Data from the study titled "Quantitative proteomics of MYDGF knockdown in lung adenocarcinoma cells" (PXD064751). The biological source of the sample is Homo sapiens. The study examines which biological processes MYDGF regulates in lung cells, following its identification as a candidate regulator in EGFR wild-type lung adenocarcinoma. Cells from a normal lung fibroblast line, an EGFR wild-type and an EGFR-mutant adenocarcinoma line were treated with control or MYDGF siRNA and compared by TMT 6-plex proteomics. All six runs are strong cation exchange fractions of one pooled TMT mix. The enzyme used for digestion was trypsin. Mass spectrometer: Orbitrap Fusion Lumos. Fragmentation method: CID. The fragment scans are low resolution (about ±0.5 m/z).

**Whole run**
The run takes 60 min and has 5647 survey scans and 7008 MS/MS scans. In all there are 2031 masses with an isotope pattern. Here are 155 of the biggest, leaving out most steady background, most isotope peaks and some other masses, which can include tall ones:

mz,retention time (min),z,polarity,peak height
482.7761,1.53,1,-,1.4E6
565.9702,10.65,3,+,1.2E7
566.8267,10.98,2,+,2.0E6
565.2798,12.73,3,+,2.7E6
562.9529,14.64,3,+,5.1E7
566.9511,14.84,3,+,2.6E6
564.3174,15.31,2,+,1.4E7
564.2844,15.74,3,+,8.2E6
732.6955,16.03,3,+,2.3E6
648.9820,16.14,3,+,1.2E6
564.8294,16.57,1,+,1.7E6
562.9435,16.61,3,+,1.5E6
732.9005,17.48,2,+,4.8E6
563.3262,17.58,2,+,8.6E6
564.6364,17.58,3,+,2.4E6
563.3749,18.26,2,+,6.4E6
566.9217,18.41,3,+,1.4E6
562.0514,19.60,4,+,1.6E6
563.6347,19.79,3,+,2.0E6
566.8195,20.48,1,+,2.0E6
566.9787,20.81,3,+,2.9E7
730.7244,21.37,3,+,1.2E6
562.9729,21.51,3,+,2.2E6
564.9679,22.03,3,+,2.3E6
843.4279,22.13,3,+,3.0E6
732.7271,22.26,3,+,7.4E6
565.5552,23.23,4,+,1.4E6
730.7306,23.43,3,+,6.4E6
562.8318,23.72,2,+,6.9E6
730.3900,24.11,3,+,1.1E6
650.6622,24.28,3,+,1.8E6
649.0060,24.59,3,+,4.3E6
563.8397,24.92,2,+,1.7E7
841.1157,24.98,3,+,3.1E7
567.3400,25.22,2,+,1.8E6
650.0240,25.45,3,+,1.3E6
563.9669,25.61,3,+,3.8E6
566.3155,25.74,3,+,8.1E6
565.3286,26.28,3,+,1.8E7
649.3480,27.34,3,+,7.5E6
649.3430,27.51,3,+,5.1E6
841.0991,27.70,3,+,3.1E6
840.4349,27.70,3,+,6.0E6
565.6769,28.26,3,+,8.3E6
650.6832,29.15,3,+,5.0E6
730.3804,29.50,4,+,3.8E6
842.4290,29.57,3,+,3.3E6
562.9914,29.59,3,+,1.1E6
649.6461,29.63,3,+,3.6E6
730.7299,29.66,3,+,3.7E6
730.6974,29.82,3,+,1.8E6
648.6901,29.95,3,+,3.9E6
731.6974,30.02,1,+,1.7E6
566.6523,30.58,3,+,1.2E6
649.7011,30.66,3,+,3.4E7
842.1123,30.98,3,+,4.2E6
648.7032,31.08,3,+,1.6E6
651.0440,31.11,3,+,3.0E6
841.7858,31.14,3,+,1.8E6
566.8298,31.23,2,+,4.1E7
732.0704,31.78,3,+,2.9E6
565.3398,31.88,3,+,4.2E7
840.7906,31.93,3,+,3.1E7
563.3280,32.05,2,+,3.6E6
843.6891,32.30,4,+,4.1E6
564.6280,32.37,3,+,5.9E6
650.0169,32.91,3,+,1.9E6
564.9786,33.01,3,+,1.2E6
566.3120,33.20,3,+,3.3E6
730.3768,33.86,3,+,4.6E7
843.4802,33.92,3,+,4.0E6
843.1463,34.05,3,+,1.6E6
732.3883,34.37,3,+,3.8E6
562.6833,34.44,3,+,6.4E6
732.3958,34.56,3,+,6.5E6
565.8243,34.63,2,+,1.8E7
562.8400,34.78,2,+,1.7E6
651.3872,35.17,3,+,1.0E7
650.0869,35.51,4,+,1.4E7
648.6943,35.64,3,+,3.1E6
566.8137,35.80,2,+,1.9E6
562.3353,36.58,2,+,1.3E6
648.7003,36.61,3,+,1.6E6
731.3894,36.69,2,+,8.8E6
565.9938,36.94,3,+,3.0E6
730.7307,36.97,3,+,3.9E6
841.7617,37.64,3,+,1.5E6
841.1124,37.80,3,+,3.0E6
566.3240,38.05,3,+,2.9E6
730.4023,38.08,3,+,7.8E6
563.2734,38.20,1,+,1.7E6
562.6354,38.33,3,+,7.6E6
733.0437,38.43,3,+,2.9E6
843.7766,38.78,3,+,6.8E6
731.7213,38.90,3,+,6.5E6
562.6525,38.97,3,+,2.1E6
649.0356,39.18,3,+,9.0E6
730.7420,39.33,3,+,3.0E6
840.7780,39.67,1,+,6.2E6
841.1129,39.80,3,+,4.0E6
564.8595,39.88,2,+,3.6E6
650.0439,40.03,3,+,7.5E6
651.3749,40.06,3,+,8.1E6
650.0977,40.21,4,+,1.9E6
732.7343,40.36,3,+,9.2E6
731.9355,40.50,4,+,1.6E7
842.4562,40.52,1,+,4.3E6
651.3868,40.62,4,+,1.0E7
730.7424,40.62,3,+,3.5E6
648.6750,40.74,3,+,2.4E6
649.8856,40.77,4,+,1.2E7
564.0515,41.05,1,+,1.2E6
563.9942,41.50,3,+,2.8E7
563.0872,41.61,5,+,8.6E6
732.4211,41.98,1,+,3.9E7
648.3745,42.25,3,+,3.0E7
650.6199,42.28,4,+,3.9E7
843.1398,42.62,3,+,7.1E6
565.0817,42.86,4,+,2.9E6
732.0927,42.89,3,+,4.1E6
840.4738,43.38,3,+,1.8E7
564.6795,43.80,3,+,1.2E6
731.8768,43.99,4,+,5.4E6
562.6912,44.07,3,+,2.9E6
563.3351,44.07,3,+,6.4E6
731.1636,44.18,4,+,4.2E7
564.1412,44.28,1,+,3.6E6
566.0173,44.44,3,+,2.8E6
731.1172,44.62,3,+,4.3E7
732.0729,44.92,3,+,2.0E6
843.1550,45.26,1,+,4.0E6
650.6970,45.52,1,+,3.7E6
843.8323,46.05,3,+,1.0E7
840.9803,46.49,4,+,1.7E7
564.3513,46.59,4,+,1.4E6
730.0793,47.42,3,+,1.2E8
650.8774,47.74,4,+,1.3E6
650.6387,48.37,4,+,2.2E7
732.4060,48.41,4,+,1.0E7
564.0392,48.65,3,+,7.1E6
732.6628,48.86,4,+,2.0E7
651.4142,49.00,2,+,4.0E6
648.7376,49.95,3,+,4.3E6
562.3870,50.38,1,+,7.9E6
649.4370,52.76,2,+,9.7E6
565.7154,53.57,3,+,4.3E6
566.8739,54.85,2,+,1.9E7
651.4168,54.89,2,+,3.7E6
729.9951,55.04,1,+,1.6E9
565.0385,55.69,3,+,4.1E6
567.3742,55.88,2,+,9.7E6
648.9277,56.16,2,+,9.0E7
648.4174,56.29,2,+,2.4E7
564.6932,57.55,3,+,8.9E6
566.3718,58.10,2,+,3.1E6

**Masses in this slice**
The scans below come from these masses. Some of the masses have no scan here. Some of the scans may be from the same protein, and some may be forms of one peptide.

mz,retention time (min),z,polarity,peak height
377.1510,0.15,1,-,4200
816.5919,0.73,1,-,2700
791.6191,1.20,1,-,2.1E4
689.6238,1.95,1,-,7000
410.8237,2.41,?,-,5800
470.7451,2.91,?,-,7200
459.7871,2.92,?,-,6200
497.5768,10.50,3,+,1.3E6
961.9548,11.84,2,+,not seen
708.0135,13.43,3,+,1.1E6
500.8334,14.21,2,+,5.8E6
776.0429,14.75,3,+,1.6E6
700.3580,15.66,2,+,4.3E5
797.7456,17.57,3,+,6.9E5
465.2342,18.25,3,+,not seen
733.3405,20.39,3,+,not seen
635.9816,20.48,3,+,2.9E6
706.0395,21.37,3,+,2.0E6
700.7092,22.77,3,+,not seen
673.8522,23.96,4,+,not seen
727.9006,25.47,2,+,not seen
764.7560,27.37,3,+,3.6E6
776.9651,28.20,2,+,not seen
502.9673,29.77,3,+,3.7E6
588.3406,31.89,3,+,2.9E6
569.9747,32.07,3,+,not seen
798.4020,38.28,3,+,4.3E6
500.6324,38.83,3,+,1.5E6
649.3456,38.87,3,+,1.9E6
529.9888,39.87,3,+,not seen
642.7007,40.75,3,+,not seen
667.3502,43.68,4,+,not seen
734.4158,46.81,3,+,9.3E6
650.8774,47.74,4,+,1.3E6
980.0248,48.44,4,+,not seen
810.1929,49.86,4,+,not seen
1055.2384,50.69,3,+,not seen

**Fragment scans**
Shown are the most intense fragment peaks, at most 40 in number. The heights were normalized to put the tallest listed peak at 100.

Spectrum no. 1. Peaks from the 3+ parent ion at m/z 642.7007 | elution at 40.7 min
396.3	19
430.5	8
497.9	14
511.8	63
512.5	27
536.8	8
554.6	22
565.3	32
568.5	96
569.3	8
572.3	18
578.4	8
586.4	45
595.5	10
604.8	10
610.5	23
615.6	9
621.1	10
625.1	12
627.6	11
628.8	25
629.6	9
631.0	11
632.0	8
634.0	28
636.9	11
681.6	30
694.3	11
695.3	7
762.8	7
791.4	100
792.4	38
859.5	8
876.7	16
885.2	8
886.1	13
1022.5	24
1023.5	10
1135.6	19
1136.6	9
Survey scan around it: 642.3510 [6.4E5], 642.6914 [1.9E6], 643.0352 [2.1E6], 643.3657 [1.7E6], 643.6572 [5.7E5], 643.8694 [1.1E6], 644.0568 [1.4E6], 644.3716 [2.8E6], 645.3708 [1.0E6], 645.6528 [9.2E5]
Matched peaks: 396.3 is y6++, 430.5 is b6++, 511.8 is b7++, 565.3 is y4+, 568.5 is b8++, 636.9 is precursor-H2O+++, 681.6 is b10++, 694.3 is y5+, 762.8 is b11++, 791.4 is y6+, 859.5 is b6+, 876.7 is b13++, 1022.5 is b7+, 1023.5 is b7+ 13C, 1135.6 is b8+, 1136.6 is b8+ 13C
Leading candidate: [+229.1629]-IRGGVFYIPEYLNR - 99%
Protein: 5'-AMP-activated protein kinase catalytic subunit alpha-2 (PRKAA2, P54646)

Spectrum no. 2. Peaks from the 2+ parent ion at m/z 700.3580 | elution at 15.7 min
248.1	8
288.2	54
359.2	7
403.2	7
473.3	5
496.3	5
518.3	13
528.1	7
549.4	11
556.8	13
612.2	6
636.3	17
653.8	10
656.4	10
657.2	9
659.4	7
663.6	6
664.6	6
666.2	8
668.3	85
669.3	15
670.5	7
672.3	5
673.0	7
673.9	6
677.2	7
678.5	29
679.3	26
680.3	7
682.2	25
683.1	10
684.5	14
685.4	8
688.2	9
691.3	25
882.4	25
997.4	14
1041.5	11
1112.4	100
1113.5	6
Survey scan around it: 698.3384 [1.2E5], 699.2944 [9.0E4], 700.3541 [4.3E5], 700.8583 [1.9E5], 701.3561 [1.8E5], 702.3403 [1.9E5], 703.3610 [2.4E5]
Matched peaks: 288.2 is y2+, 359.2 is b1+, 403.2 is y3+, 496.3 is b2+, 518.3 is y4+, 556.8 is b8++, 666.2 is b4+, 691.3 is precursor-H2O++, 882.4 is b6+, 997.4 is b7+, 1041.5 is y9+, 1112.4 is b8+, 1113.5 is b8+ 13C
Leading candidate: [+229.1629]-EHGITDDDLR - 99%
Protein: Terminal uridylyltransferase 4 (TUT4, Q5TAX3)

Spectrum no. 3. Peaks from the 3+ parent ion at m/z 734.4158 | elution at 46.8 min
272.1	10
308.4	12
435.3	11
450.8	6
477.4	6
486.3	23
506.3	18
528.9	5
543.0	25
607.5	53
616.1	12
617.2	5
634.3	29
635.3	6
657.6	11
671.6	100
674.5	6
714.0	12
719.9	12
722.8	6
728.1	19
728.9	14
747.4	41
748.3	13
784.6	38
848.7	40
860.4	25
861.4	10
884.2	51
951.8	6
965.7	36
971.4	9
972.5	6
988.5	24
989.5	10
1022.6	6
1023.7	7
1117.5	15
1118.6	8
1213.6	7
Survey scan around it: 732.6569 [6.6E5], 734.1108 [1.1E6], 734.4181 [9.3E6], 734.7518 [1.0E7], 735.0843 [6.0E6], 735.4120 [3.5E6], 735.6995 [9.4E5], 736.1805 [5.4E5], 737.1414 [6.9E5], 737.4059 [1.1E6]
Matched peaks: 272.1 is y2+, 308.4 is b3++, 435.3 is y3+, 450.8 is b6++, 486.3 is b7++ or y8-NH3++, 506.3 is y4+, 543.0 is b8++, 607.5 is b9++, 616.1 is y10++, 634.3 is y5+, 635.3 is y5+ 13C, 671.6 is b10++, 728.1 is b11++, 747.4 is y6+, 748.3 is y6+ 13C, 784.6 is b12++, 848.7 is b13++, 860.4 is y7+, 861.4 is y7+ 13C, 884.2 is b14++, 965.7 is b15++, 971.4 is b7+, 972.5 is b7+ 13C, 988.5 is y8+, 989.5 is y8+ 13C, 1117.5 is y9+, 1118.6 is y9+ 13C, 1213.6 is b9+
Leading candidate: [+229.1629]-NRDLATALEQLLQAYPR - 99%
Protein: BH3-interacting domain death agonist (BID, P55957)

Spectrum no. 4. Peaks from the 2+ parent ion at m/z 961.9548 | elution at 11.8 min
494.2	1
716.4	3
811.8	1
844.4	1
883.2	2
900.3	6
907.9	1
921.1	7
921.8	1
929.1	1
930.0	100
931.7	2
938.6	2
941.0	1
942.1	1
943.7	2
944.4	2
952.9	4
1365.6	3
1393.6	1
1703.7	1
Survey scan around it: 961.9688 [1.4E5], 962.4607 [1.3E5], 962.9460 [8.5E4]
Matched peaks: 716.4 is b5+, 844.4 is b6+, 931.7 is a7+, 952.9 is precursor-H2O++, 1365.6 is b10+
Leading candidate: [+229.1629]-ATQGEQDNYEM[+15.9949]HVR - 90%
Protein: Mediator of RNA polymerase II transcription subunit 22 (MED22, Q15528)

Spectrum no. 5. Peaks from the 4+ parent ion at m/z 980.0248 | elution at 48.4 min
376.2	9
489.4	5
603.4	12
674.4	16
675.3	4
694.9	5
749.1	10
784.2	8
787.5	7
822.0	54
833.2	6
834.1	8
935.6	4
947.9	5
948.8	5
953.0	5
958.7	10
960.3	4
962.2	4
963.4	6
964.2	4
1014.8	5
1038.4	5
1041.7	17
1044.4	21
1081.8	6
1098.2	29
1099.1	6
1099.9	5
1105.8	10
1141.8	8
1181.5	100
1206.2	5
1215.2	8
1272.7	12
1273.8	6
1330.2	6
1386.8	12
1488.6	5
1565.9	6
Matched peaks: 376.2 is y1+, 489.4 is y2+, 603.4 is y3+, 674.4 is y4+, 675.3 is y4+ 13C, 787.5 is y5+, 822.0 is b11++, 958.7 is b22+++, 1041.7 is b15++, 1044.4 is y8+ or b25+++, 1098.2 is b16++, 1105.8 is b27+++, 1141.8 is b17++, 1181.5 is b29+++, 1206.2 is b18-H2O++, 1215.2 is b18++, 1272.7 is b19++, 1330.2 is b20++, 1386.8 is b21++, 1565.9 is b25++
Leading candidate: K[+229.1629]K[+229.1629]EPVGDDESVPENVLSFDDLTADALANLK[+229.1629] - 60%; [+229.1629]-KK[+229.1629]EPVGDDESVPENVLSFDDLTADALANLK[+229.1629] - 30%
The fragments leave the site open.
Protein: Serine--tRNA ligase, cytoplasmic (SARS1, P49591)

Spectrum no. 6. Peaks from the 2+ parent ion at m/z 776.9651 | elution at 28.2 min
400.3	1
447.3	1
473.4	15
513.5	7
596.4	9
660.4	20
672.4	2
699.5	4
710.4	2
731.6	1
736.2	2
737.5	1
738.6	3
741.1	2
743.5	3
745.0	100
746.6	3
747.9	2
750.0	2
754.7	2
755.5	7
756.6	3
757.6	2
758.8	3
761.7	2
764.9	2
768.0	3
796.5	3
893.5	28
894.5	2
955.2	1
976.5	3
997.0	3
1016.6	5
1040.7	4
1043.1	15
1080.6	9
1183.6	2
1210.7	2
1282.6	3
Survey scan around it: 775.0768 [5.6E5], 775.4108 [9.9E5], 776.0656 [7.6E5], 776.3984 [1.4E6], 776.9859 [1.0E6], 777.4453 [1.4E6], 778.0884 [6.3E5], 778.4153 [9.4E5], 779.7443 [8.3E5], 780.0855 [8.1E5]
Matched peaks: 400.3 is b2+, 473.4 is y2+, 513.5 is b3+, 660.4 is b4+, 699.5 is y4+, 768.0 is precursor-H2O++, 796.5 is y5+, 893.5 is y6+, 894.5 is y6+ 13C, 1040.7 is y7+, 1080.6 is b8+, 1210.7 is y9+
Leading candidate: [+229.1629]-LGLM[+15.9949]PPPEPK[+229.1629] - 99%
Protein: U4/U6 small nuclear ribonucleoprotein Prp3 (PRPF3, O43395)

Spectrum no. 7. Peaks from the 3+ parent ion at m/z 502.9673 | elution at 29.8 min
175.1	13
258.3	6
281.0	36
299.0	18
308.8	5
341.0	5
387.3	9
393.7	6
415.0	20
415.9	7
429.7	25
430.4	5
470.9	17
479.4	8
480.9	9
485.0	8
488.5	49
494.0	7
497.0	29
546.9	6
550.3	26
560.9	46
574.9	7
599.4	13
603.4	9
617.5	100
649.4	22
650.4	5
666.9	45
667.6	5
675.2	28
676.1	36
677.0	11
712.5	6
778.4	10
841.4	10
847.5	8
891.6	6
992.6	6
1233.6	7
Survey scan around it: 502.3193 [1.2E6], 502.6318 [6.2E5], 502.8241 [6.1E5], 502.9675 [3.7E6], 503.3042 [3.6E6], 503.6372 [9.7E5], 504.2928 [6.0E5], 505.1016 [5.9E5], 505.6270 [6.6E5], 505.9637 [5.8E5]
Matched peaks: 175.1 is y1+, 258.3 is b2++, 308.8 is b3++, 387.3 is y3+, 429.7 is b5++, 479.4 is b6++, 550.3 is y4+, 560.9 is b7++, 574.9 is y9++, 599.4 is b3-NH3+, 617.5 is b8++, 649.4 is y5+, 650.4 is y5+ 13C, 666.9 is b9++, 712.5 is b4-NH3+, 778.4 is y6+, 841.4 is b5-NH3+, 891.6 is y7+, 992.6 is y8+, 1233.6 is b8+
Leading candidate: [+229.1629]-ERTLEVYLVR - 99%
Protein: Ubiquitin carboxyl-terminal hydrolase 15 (USP15, Q9Y4E8)

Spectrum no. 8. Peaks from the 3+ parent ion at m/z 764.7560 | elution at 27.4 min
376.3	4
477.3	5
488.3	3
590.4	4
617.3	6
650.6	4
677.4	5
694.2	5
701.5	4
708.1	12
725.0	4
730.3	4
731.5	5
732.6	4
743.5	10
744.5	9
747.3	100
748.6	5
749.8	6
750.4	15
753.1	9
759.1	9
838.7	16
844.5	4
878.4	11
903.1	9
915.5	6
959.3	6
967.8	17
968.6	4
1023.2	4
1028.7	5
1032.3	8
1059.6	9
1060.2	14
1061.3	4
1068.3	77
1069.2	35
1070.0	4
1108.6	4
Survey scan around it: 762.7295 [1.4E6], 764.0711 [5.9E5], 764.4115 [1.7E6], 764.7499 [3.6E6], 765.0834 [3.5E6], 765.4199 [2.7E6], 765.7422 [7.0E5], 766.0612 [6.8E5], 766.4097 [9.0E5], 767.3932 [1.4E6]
Matched peaks: 376.3 is y1+, 477.3 is y2+, 488.3 is b2+, 590.4 is y3+, 617.3 is b3+, 677.4 is y4+, 708.1 is b10++, 725.0 is y11++, 730.3 is b4+, 759.1 is precursor-H2O+++, 838.7 is y13++, 844.5 is b5+, 878.4 is y6+, 903.1 is y14++, 915.5 is b6+, 967.8 is y15++, 1028.7 is b7+, 1108.6 is y8+
Leading candidate: [+229.1629]-EEELNAIRTENSSLTK[+229.1629] - 99%
Protein: Kinectin (KTN1, Q86UP2)

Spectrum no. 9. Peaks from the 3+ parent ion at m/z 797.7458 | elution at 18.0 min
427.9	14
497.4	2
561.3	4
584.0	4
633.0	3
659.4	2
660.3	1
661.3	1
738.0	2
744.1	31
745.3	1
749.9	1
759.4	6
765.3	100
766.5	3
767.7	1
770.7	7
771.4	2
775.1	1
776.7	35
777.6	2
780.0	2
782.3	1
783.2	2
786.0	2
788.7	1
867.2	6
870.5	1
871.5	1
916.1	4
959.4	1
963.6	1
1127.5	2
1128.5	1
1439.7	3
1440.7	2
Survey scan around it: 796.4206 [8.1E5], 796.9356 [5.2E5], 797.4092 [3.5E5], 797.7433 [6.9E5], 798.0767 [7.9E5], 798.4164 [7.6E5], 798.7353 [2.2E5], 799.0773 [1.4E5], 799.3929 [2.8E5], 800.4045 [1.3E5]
Matched peaks: 427.9 is y5++, 561.3 is b3+, 584.0 is y9-H3PO4++, 633.0 is y9++, 765.3 is precursor-H3PO4+++, 867.2 is y14-H3PO4++, 916.1 is y14++, 1439.7 is b12-H3PO4+, 1440.7 is b12-H3PO4+ 13C
Leading candidate: [+229.1629]-M[+15.9949]ALPPQEDATAS[+79.9663]PPRQK[+229.1629] - 80%
Protein: Serine/arginine repetitive matrix protein 2 (SRRM2, Q9UQ35), if the peptide is right

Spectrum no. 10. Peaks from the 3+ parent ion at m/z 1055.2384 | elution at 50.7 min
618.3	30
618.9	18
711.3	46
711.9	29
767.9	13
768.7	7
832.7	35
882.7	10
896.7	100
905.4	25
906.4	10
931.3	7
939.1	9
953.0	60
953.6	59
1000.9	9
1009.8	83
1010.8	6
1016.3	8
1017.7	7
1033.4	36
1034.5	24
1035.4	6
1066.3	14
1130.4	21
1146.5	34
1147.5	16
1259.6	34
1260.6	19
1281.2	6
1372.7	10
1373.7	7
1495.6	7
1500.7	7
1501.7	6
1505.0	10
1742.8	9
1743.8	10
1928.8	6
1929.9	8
Matched peaks: -
Leading candidate: no confident match

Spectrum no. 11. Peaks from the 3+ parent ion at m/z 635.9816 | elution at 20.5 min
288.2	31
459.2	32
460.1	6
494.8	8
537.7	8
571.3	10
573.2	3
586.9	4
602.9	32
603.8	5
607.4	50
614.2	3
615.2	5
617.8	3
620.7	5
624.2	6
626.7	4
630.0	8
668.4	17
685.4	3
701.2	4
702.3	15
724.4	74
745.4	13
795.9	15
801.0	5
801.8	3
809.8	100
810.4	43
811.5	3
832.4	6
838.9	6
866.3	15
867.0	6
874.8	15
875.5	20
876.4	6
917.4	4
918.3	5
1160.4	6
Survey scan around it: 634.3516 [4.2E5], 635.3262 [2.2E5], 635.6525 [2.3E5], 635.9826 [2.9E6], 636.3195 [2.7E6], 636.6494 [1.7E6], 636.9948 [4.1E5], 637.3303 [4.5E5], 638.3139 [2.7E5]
Matched peaks: 288.2 is y2+, 459.2 is b3+, 460.1 is b3+ 13C, 494.8 is y8++, 537.7 is b9++, 571.3 is y5+, 573.2 is b5+, 602.9 is y10++, 630.0 is precursor-H2O+++, 668.4 is b11++, 685.4 is y6+, 702.3 is b6+, 724.4 is y13++, 745.4 is b13++, 801.0 is b14-H2O++, 809.8 is b14++, 810.4 is y15++, 832.4 is y7+, 866.3 is b15++, 918.3 is b8+
Leading candidate: [+229.1629]-GGDGGESERFNPGELR - 99%
Protein: Transcription elongation regulator 1 (TCERG1, O14776)

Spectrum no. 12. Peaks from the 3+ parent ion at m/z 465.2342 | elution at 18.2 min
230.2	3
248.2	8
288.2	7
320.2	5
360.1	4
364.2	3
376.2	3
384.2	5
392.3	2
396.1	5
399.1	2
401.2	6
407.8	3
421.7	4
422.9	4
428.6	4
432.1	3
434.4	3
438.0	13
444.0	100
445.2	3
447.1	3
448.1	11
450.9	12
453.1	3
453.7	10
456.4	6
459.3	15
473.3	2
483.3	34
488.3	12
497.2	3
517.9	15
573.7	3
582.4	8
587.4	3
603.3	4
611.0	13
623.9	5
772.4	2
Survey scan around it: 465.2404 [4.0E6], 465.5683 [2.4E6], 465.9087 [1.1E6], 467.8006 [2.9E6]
Matched peaks: 448.1 is y4+, 453.7 is y8++, 459.3 is precursor-H2O+++, 488.3 is b2+
Leading candidate: [+229.1629]-EEMVLDDSAR - 90%
Protein: Sarcoplasmic/endoplasmic reticulum calcium ATPase 1 (ATP2A1, O14983)

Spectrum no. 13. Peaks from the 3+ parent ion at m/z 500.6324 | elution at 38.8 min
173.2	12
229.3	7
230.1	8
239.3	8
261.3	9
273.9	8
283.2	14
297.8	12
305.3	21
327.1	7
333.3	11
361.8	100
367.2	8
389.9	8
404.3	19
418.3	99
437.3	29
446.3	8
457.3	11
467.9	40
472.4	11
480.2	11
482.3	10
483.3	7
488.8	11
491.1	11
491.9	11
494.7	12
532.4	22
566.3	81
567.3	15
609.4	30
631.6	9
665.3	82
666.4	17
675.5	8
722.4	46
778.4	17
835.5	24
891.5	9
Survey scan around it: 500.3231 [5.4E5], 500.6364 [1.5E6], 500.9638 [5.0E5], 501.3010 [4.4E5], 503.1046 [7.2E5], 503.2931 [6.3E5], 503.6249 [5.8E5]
Matched peaks: 305.3 is b3++, 333.3 is y5++, 361.8 is b4++, 367.2 is b1+, 389.9 is y6++, 418.3 is b5++, 437.3 is y3+, 446.3 is y7++, 467.9 is b6++, 480.2 is b2+, 494.7 is precursor-H2O+++, 532.4 is b7++, 566.3 is y4+, 609.4 is b3+, 665.3 is y5+, 666.4 is y5+ 13C, 722.4 is b4+, 778.4 is y6+, 835.5 is b5+, 891.5 is y7+
Leading candidate: [+229.1629]-HLELLVEYVR - 99%
Protein: Ubiquinol-cytochrome c reductase complex assembly factor 1 (UQCC1, Q9NVA1)

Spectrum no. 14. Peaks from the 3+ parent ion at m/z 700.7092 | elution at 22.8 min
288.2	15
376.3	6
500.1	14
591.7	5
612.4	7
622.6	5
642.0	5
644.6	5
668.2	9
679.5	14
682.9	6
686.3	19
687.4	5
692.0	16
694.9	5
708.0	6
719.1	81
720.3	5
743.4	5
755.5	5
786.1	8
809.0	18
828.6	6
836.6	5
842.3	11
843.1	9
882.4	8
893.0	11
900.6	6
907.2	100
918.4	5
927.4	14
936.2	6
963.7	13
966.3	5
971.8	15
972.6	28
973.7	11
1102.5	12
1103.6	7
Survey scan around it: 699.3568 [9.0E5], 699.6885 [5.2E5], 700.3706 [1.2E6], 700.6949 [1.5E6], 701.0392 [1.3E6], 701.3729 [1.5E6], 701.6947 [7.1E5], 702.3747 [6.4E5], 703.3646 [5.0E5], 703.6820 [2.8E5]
Matched peaks: 288.2 is y2+, 500.1 is b8++, 591.7 is b10++, 668.2 is b5-H2O+, 679.5 is y11++, 686.3 is b5+, 687.4 is b5+ 13C, 708.0 is y12++, 743.4 is b6+, 786.1 is b13++, 836.6 is y15++, 842.3 is b7+ or b14++, 900.6 is y16++, 907.2 is b15++, 918.4 is y7+, 963.7 is b16++, 1102.5 is y9+, 1103.6 is y9+ 13C
Leading candidate: [+229.1629]-AQAGEGVRPSPM[+31.9898]QLELR - 85%
Protein: Pyridoxal kinase (PDXK, O00764)

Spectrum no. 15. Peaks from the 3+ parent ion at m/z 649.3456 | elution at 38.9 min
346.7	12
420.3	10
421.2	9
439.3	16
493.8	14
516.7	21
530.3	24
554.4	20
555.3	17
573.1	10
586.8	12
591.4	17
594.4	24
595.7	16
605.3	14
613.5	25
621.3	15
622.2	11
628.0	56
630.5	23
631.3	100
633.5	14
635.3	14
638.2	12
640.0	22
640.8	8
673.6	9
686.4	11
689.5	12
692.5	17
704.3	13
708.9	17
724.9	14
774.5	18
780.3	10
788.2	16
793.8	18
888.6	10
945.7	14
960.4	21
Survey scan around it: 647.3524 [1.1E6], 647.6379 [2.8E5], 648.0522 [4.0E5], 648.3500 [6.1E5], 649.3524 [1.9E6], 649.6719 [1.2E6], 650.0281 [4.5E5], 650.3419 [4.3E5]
Matched peaks: 346.7 is b4++, 420.3 is b5++, 493.8 is b6++, 530.3 is y4+, 554.4 is y8++, 586.8 is b7++, 628.0 is y9++, 692.5 is b4+, 708.9 is b9++, 774.5 is y6+, 960.4 is y7+
Leading candidate: [+229.1629]-IIVHFM[+15.9949]WEDVQQR - 99%
Protein: Ubiquinol-cytochrome c reductase complex assembly factor 1 (UQCC1, Q9NVA1)

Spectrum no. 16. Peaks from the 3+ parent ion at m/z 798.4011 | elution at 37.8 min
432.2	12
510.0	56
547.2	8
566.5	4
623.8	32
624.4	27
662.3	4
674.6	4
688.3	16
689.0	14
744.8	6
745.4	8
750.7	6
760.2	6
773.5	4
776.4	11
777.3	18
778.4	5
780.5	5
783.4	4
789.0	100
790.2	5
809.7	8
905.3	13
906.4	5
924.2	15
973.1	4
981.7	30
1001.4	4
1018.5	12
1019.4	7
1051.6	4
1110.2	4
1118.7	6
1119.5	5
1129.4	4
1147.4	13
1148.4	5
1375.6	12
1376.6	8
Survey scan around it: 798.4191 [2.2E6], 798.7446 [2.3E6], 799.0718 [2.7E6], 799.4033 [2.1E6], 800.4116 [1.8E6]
Matched peaks: 432.2 is y4+, 510.0 is y9++ or b6++, 547.2 is y5+, 566.5 is b7++, 623.8 is b8++, 688.3 is y12++ or b9++, 744.8 is b10++, 776.4 is y7+, 905.3 is y8+, 906.4 is y8+ 13C, 924.2 is b13++, 981.7 is b14++, 1018.5 is b6+ or y9+, 1051.6 is b16-H2O++, 1110.2 is b17++, 1129.4 is y10-H2O+, 1147.4 is y10+, 1148.4 is y10+ 13C, 1375.6 is b9+ or y12+
Leading candidate: [+229.1629]-REFQLDLDEIENDN[+0.9840]GTVR - 99%
Protein: Cytoskeleton-associated protein 5 (CKAP5, Q14008)

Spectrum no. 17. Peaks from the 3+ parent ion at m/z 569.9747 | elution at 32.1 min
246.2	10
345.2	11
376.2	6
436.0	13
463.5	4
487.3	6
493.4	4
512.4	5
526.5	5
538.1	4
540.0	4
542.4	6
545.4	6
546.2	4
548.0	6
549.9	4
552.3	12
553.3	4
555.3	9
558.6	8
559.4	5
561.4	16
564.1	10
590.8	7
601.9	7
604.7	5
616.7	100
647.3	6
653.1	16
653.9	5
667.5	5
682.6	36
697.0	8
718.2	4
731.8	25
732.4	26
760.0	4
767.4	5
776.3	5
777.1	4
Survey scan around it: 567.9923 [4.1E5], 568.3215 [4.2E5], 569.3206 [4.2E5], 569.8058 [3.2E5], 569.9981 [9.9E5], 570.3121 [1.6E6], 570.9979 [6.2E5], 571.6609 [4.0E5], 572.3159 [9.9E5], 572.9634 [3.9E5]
Matched peaks: 246.2 is y2+, 345.2 is b1+, 564.1 is precursor-H2O+++, 601.9 is b8++, 667.5 is b9++, 682.6 is y11++, 731.8 is b10++, 767.4 is b11++
Leading candidate: [+229.1629]-DNRVVLFEMEAR - 90%
Protein: Copine-3 (CPNE3, O75131)

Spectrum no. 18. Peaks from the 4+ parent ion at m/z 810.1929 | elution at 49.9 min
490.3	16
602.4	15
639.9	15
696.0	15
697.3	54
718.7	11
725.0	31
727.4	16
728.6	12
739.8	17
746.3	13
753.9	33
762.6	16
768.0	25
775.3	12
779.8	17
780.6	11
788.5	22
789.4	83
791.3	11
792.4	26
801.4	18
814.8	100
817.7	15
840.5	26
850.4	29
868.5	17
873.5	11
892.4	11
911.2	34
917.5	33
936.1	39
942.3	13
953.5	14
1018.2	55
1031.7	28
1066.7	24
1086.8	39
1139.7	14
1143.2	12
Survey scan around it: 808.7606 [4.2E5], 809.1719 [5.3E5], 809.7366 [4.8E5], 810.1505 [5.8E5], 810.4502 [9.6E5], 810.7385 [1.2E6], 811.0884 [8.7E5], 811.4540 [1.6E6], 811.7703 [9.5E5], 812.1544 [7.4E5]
Matched peaks: 602.4 is b9++, 725.0 is y19+++, 727.4 is b5+, 762.6 is y20+++, 788.5 is y7-NH3+, 840.5 is b6+, 892.4 is b23+++, 917.5 is b15++, 942.3 is y8+, 953.5 is b7+, 1018.2 is y18++, 1031.7 is b17++, 1066.7 is b8+, 1086.8 is y19++, 1139.7 is b19-H2O++, 1143.2 is y20++
Leading candidate: [+229.1629]-ITSPVLIIHGTEDEVIDFSHGLALFER - 90%
Protein: Alpha/beta hydrolase domain-containing protein 17B (ABHD17B, Q5VST6)

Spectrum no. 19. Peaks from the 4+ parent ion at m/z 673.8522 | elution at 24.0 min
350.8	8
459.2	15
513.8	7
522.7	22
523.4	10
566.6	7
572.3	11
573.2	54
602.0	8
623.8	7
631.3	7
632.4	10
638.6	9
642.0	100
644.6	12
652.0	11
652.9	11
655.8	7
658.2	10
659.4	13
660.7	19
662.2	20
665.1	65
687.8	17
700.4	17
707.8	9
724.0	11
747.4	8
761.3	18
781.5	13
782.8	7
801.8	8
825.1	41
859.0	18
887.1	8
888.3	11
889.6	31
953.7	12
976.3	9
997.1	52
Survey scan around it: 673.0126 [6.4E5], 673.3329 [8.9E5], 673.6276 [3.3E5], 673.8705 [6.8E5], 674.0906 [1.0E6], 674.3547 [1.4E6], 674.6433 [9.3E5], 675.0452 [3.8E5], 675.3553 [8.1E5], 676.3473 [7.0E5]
Matched peaks: 459.2 is b2+, 572.3 is b3+, 623.8 is b9++, 632.4 is y5+, 665.1 is y15+++, 700.4 is b4+, 707.8 is y16+++, 724.0 is y10++, 761.3 is y6+, 781.5 is y11++, 825.1 is y12++, 859.0 is b11++, 889.6 is y13++, 953.7 is y14++, 976.3 is y8+, 997.1 is y15++
Leading candidate: [+229.1629]-TQIQSQESDLK[+229.1629]SQEDDLNR - 99%
Protein: Epidermal growth factor receptor substrate 15-like 1 (EPS15L1, Q9UBC2)

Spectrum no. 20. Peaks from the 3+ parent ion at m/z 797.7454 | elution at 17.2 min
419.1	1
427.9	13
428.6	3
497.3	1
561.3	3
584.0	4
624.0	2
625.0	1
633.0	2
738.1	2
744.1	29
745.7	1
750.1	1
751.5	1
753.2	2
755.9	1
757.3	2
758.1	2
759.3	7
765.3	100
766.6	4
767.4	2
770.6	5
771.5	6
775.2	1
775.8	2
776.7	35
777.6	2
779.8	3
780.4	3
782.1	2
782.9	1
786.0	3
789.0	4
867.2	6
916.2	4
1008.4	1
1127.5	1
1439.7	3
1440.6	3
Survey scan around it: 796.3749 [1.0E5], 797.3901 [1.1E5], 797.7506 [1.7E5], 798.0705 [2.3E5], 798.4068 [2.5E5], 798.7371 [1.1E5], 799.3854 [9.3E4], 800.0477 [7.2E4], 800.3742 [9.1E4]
Matched peaks: 427.9 is y5++, 561.3 is b3+, 584.0 is y9-H3PO4++, 633.0 is y9++, 765.3 is precursor-H3PO4+++, 916.2 is y14++, 1439.7 is b12-H3PO4+
Leading candidate: [+229.1629]-M[+15.9949]ALPPQEDATAS[+79.9663]PPRQK[+229.1629] - 65%
Protein: Serine/arginine repetitive matrix protein 2 (SRRM2, Q9UQ35), if the peptide is right

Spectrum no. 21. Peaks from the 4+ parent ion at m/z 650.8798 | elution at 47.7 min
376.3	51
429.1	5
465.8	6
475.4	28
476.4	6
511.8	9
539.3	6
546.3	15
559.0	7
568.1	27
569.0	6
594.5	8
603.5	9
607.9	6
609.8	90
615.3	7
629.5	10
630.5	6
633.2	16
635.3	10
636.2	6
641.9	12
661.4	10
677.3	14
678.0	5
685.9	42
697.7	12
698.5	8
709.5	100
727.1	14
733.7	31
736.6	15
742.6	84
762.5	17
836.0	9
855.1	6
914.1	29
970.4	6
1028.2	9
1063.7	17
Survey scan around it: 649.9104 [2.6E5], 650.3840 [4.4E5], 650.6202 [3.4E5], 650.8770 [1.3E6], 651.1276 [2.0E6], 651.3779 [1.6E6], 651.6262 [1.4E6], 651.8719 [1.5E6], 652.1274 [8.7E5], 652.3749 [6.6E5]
Matched peaks: 376.3 is y1+, 475.4 is y2+, 476.4 is y2+ 13C, 511.8 is b7++, 539.3 is y7++, 546.3 is y3+, 568.1 is y8++, 661.4 is y4+, 677.3 is b10++, 733.7 is y11++ or b11++, 762.5 is b12++, 836.0 is b13++, 914.1 is b14++, 1028.2 is b16++, 1063.7 is b17++
Leading candidate: [+229.1629]-QPELPEVIAM[+15.9949]LGFRLDAVK[+229.1629] - 99%
Protein: Catenin delta-1 (CTNND1, O60716)

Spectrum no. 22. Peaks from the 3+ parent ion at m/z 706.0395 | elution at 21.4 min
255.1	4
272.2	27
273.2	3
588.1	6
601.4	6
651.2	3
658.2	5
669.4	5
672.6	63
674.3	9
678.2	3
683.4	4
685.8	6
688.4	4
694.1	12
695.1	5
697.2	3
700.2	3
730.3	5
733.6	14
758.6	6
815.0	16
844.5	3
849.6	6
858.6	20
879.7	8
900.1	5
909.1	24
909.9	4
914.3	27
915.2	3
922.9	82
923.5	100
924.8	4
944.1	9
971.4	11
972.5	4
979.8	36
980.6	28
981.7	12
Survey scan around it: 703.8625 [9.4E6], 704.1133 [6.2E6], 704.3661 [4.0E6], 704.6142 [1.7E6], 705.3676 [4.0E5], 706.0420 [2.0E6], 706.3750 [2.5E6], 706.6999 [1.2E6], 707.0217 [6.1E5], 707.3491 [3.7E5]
Matched peaks: 255.1 is y2-NH3+, 272.2 is y2+, 588.1 is b6++, 601.4 is b3+, 651.2 is y5+, 669.4 is b7++, 694.1 is y9++, 700.2 is precursor-H2O+++, 730.3 is b4+, 733.6 is b8++, 758.6 is y10++, 815.0 is b9++, 849.6 is b10-H2O++, 858.6 is b10++, 879.7 is y12++, 922.9 is b11++, 971.4 is b12++
Leading candidate: [+229.1629]-ELEESK[+229.1629]YQYSEPR - 99%
Protein: AMP deaminase 3 (AMPD3, Q01432)

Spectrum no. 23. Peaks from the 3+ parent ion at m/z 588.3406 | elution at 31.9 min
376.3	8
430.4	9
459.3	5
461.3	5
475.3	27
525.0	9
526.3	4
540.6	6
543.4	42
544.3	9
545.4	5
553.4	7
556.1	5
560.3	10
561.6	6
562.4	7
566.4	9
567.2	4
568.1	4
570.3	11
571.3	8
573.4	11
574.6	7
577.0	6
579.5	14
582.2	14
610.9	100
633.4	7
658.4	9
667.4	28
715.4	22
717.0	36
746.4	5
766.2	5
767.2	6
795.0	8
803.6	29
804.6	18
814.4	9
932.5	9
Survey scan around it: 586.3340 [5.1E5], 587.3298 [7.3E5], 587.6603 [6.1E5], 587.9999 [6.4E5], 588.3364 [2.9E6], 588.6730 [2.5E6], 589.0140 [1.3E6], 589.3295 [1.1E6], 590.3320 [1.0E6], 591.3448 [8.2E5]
Matched peaks: 430.4 is y4+, 459.3 is a2+, 475.3 is b6++, 525.0 is b7++, 526.3 is y5-NH3+, 543.4 is y5+, 544.3 is y5+ 13C, 553.4 is b8++, 610.9 is b9++, 633.4 is b3-NH3+, 658.4 is y6+, 667.4 is b10++, 715.4 is y7+, 717.0 is y13++ or b11++, 746.4 is b4-NH3+, 795.0 is b13++, 814.4 is y8+, 932.5 is b6-NH3+
Leading candidate: [+229.1629]-TRYIGEVGDIVVGR - 99%
Protein: Exosome complex component RRP4 (EXOSC2, Q13868)

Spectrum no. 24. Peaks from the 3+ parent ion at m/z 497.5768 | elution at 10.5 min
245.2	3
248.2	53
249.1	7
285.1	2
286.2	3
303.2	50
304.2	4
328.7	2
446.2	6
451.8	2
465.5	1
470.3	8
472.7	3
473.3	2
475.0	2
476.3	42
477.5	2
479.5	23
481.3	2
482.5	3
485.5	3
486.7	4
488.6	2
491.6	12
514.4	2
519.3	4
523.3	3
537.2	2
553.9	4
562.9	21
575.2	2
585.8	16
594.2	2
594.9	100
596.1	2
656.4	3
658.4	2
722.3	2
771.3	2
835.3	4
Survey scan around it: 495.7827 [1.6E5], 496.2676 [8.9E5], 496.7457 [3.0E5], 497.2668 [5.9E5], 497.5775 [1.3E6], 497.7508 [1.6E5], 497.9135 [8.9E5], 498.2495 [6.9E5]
Matched peaks: 285.1 is y2-H2O+, 286.2 is y2-NH3+, 303.2 is y2+, 446.2 is b2+, 486.7 is b6++, 491.6 is precursor-H2O+++, 519.3 is y4+, 523.3 is y8++, 537.2 is b7++, 575.2 is b3+, 585.8 is b8-H2O++, 594.9 is b8++, 656.4 is y5+, 722.3 is b4+, 835.3 is b5+
Leading candidate: [+229.1629]-TDEM[+15.9949]LHTDQR - 99%
Protein: AT-rich interactive domain-containing protein 1A (ARID1A, O14497)

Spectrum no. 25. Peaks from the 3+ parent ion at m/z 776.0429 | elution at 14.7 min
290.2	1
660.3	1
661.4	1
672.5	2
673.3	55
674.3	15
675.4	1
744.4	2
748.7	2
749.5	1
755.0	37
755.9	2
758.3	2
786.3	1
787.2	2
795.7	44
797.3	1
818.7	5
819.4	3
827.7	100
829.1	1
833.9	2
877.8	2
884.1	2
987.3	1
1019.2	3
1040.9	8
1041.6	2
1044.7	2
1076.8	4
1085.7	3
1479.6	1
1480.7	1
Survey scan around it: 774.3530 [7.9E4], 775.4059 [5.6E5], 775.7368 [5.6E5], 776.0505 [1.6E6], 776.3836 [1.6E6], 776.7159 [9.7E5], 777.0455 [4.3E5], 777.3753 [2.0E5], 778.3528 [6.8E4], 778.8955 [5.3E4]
Matched peaks: 673.3 is b4+, 674.3 is b4+ 13C, 827.7 is y16++, 833.9 is b14++, 1019.2 is b18++, 1041.6 is y11-NH3+, 1076.8 is b19++
Leading candidate: [+229.1629]-DVNDPMPNRGGNGLAP[+15.9949]GEDR - 20%; [+229.1629]-DVNDPM[+15.9949]PNRGGNGLAPGEDR - 15%
The fragments leave the site open.
Protein: N-acetylgalactosaminyltransferase 7 (GALNT7, Q86SF2), if the peptide is right

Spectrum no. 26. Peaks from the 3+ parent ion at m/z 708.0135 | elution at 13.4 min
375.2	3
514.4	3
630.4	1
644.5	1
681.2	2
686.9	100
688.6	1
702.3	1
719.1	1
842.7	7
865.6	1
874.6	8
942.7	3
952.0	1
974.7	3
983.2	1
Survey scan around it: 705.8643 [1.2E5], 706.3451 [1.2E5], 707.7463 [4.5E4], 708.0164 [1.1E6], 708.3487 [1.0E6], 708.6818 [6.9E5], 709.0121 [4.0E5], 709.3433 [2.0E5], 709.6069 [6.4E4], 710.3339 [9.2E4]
Matched peaks: 375.2 is y3+, 514.4 is b8++, 874.6 is b14++, 974.7 is b16++
Leading candidate: [+229.1629]-VGNGEQGRPYPM[+15.9949]TDAER - 90%
Protein: Polypeptide N-acetylgalactosaminyltransferase 10 (GALNT10, Q86SR1)

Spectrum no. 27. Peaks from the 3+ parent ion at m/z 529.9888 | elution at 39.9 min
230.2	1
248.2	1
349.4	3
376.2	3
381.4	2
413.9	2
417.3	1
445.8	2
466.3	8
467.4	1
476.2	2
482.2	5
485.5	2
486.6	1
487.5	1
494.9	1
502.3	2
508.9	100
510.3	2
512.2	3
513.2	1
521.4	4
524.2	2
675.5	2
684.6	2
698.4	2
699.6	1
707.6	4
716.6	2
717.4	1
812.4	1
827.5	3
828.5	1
Matched peaks: 445.8 is y7++, 707.6 is b10++, 827.5 is b5+, 828.5 is b5+ 13C
Leading candidate: [+229.1629]-LLLEEAVM[+15.9949]LRR - 90%
Protein: SWI/SNF-related matrix-associated actin-dependent regulator of chromatin subfamily A-like protein 1 (SMARCAL1, Q9NZC9)

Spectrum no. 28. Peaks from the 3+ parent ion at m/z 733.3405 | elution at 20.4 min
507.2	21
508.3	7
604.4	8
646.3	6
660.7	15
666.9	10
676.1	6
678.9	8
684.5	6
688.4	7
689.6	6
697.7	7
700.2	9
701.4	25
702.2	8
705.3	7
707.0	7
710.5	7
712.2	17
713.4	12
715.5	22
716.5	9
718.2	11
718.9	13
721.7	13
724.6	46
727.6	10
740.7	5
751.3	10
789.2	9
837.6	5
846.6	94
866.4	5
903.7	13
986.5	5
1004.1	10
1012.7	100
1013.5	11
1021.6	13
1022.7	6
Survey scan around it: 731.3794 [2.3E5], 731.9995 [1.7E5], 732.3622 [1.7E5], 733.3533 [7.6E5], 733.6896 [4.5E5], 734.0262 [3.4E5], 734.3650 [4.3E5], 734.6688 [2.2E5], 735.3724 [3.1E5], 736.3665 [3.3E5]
Matched peaks: 507.2 is y4+, 508.3 is y4+ 13C, 646.3 is b3+, 666.9 is b9++, 712.2 is y12++, 715.5 is b10-H2O++, 724.6 is b10++, 727.6 is precursor-H2O+++, 751.3 is y6+, 789.2 is b11++, 846.6 is b12++, 866.4 is y7+, 903.7 is b14++, 1012.7 is b15++
Leading candidate: [+229.1629]-IFREEQNGEDEDGGW[+31.9898]R - 85%
Protein: GRB10-interacting GYF protein 2 (GIGYF2, Q6Y7W6)

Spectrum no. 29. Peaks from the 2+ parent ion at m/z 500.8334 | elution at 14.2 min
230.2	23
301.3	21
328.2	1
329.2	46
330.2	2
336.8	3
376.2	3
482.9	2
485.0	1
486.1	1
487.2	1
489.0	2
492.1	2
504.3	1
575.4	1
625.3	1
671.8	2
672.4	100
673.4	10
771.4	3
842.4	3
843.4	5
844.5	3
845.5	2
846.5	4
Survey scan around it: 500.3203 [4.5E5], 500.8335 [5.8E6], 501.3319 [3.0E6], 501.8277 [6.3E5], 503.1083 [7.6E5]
Matched peaks: -
Leading candidate: none found

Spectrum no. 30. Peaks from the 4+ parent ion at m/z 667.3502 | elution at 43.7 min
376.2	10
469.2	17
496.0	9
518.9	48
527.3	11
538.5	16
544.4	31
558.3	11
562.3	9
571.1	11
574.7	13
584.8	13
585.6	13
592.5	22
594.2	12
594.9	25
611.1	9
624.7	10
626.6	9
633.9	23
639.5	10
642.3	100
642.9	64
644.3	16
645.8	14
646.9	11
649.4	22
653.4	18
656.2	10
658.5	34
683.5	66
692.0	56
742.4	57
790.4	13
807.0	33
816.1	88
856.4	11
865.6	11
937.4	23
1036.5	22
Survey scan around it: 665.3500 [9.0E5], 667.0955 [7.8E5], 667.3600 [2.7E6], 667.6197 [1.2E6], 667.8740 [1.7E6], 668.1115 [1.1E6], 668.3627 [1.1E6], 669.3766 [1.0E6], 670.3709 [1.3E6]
Matched peaks: 376.2 is y1+, 518.9 is b7++, 527.3 is y7++, 544.4 is y12+++ or b3-H2O+, 562.3 is b3+, 584.8 is y8++, 626.6 is y14+++, 642.3 is y9++, 692.0 is y10++, 742.4 is y11++, 790.4 is b5+, 816.1 is y12++, 865.6 is y13++, 937.4 is b6+, 1036.5 is b7+
Leading candidate: [+229.1629]-NAM[+15.9949]LDFVFTVDDPVAWHSK[+229.1629] - 99%
Protein: Phosphatidate cytidylyltransferase, mitochondrial (TAMM41, Q96BW9)

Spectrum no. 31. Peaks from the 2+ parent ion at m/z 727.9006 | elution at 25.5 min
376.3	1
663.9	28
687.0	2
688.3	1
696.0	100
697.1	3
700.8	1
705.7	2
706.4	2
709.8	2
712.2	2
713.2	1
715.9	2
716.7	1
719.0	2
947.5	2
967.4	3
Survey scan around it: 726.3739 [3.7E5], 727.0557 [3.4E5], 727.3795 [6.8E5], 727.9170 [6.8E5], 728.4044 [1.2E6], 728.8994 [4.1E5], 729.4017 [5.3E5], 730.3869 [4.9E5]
Matched peaks: -
Leading candidate: [+229.1629]-M[+15.9949]LQAM[+15.9949]GWK[+229.1629] - 60%
Protein: RNA-binding protein 10 (RBM10, P98175), if the peptide is right

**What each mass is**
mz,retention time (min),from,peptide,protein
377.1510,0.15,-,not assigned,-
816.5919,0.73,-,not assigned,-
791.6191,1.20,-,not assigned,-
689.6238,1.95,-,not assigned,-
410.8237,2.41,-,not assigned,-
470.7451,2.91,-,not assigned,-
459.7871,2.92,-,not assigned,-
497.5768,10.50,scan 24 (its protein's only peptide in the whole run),[+229.1629]-TDEM[+15.9949]LHTDQR,ARID1A (rests on one peptide)
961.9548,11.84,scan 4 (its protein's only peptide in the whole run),[+229.1629]-ATQGEQDNYEM[+15.9949]HVR,MED22 (rests on one peptide)
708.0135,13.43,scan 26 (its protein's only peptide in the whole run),[+229.1629]-VGNGEQGRPYPM[+15.9949]TDAER,GALNT10 (rests on one peptide)
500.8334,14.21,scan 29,not assigned,-
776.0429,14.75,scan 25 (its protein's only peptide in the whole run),[+229.1629]-DVNDPMPNRGGNGLAP[+15.9949]GEDR (only a guess),"GALNT7, if the peptide is right (rests on one peptide)"
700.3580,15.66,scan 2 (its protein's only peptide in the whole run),[+229.1629]-EHGITDDDLR,TUT4 (rests on one peptide)
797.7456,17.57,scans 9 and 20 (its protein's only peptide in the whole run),[+229.1629]-M[+15.9949]ALPPQEDATAS[+79.9663]PPRQK[+229.1629] (uncertain),"SRRM2, if the peptide is right (rests on one peptide)"
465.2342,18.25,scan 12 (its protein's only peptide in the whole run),[+229.1629]-EEMVLDDSAR,ATP2A1 (rests on one peptide)
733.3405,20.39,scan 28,[+229.1629]-IFREEQNGEDEDGGW[+31.9898]R,GIGYF2
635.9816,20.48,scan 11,[+229.1629]-GGDGGESERFNPGELR,TCERG1
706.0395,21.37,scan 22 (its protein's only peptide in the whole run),[+229.1629]-ELEESK[+229.1629]YQYSEPR,AMPD3 (rests on one peptide)
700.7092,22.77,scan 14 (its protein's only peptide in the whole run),[+229.1629]-AQAGEGVRPSPM[+31.9898]QLELR,PDXK (rests on one peptide)
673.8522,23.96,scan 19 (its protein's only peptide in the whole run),[+229.1629]-TQIQSQESDLK[+229.1629]SQEDDLNR,EPS15L1 (rests on one peptide)
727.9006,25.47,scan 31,[+229.1629]-M[+15.9949]LQAM[+15.9949]GWK[+229.1629] (uncertain),"RBM10, if the peptide is right"
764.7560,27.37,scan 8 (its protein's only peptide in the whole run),[+229.1629]-EEELNAIRTENSSLTK[+229.1629],KTN1 (rests on one peptide)
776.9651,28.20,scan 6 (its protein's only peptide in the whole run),[+229.1629]-LGLM[+15.9949]PPPEPK[+229.1629],PRPF3 (rests on one peptide)
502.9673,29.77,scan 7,[+229.1629]-ERTLEVYLVR,USP15
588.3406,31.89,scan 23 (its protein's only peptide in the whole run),[+229.1629]-TRYIGEVGDIVVGR,EXOSC2 (rests on one peptide)
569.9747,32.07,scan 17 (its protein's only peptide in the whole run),[+229.1629]-DNRVVLFEMEAR,CPNE3 (rests on one peptide)
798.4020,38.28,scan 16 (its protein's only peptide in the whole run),[+229.1629]-REFQLDLDEIENDN[+0.9840]GTVR,CKAP5 (rests on one peptide)
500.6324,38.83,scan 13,[+229.1629]-HLELLVEYVR,UQCC1
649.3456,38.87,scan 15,[+229.1629]-IIVHFM[+15.9949]WEDVQQR,UQCC1
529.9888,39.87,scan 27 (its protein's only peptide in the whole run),[+229.1629]-LLLEEAVM[+15.9949]LRR,SMARCAL1 (rests on one peptide)
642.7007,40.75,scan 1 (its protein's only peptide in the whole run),[+229.1629]-IRGGVFYIPEYLNR,PRKAA2 (rests on one peptide)
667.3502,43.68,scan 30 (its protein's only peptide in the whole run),[+229.1629]-NAM[+15.9949]LDFVFTVDDPVAWHSK[+229.1629],TAMM41 (rests on one peptide)
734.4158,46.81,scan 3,[+229.1629]-NRDLATALEQLLQAYPR,BID
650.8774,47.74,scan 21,[+229.1629]-QPELPEVIAM[+15.9949]LGFRLDAVK[+229.1629],CTNND1
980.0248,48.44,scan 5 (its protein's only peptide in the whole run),K[+229.1629]K[+229.1629]EPVGDDESVPENVLSFDDLTADALANLK[+229.1629] (site uncertain),SARS1 (rests on one peptide)
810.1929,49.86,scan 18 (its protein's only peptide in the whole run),[+229.1629]-ITSPVLIIHGTEDEVIDFSHGLALFER,ABHD17B (rests on one peptide)
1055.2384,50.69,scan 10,not assigned,-

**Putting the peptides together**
- Scans 13 and 15: 2 peptides of Ubiquinol-cytochrome c reductase complex assembly factor 1 (UQCC1, Q9NVA1). These scans cover residues 174-186 and 244-253 of its 299 residues.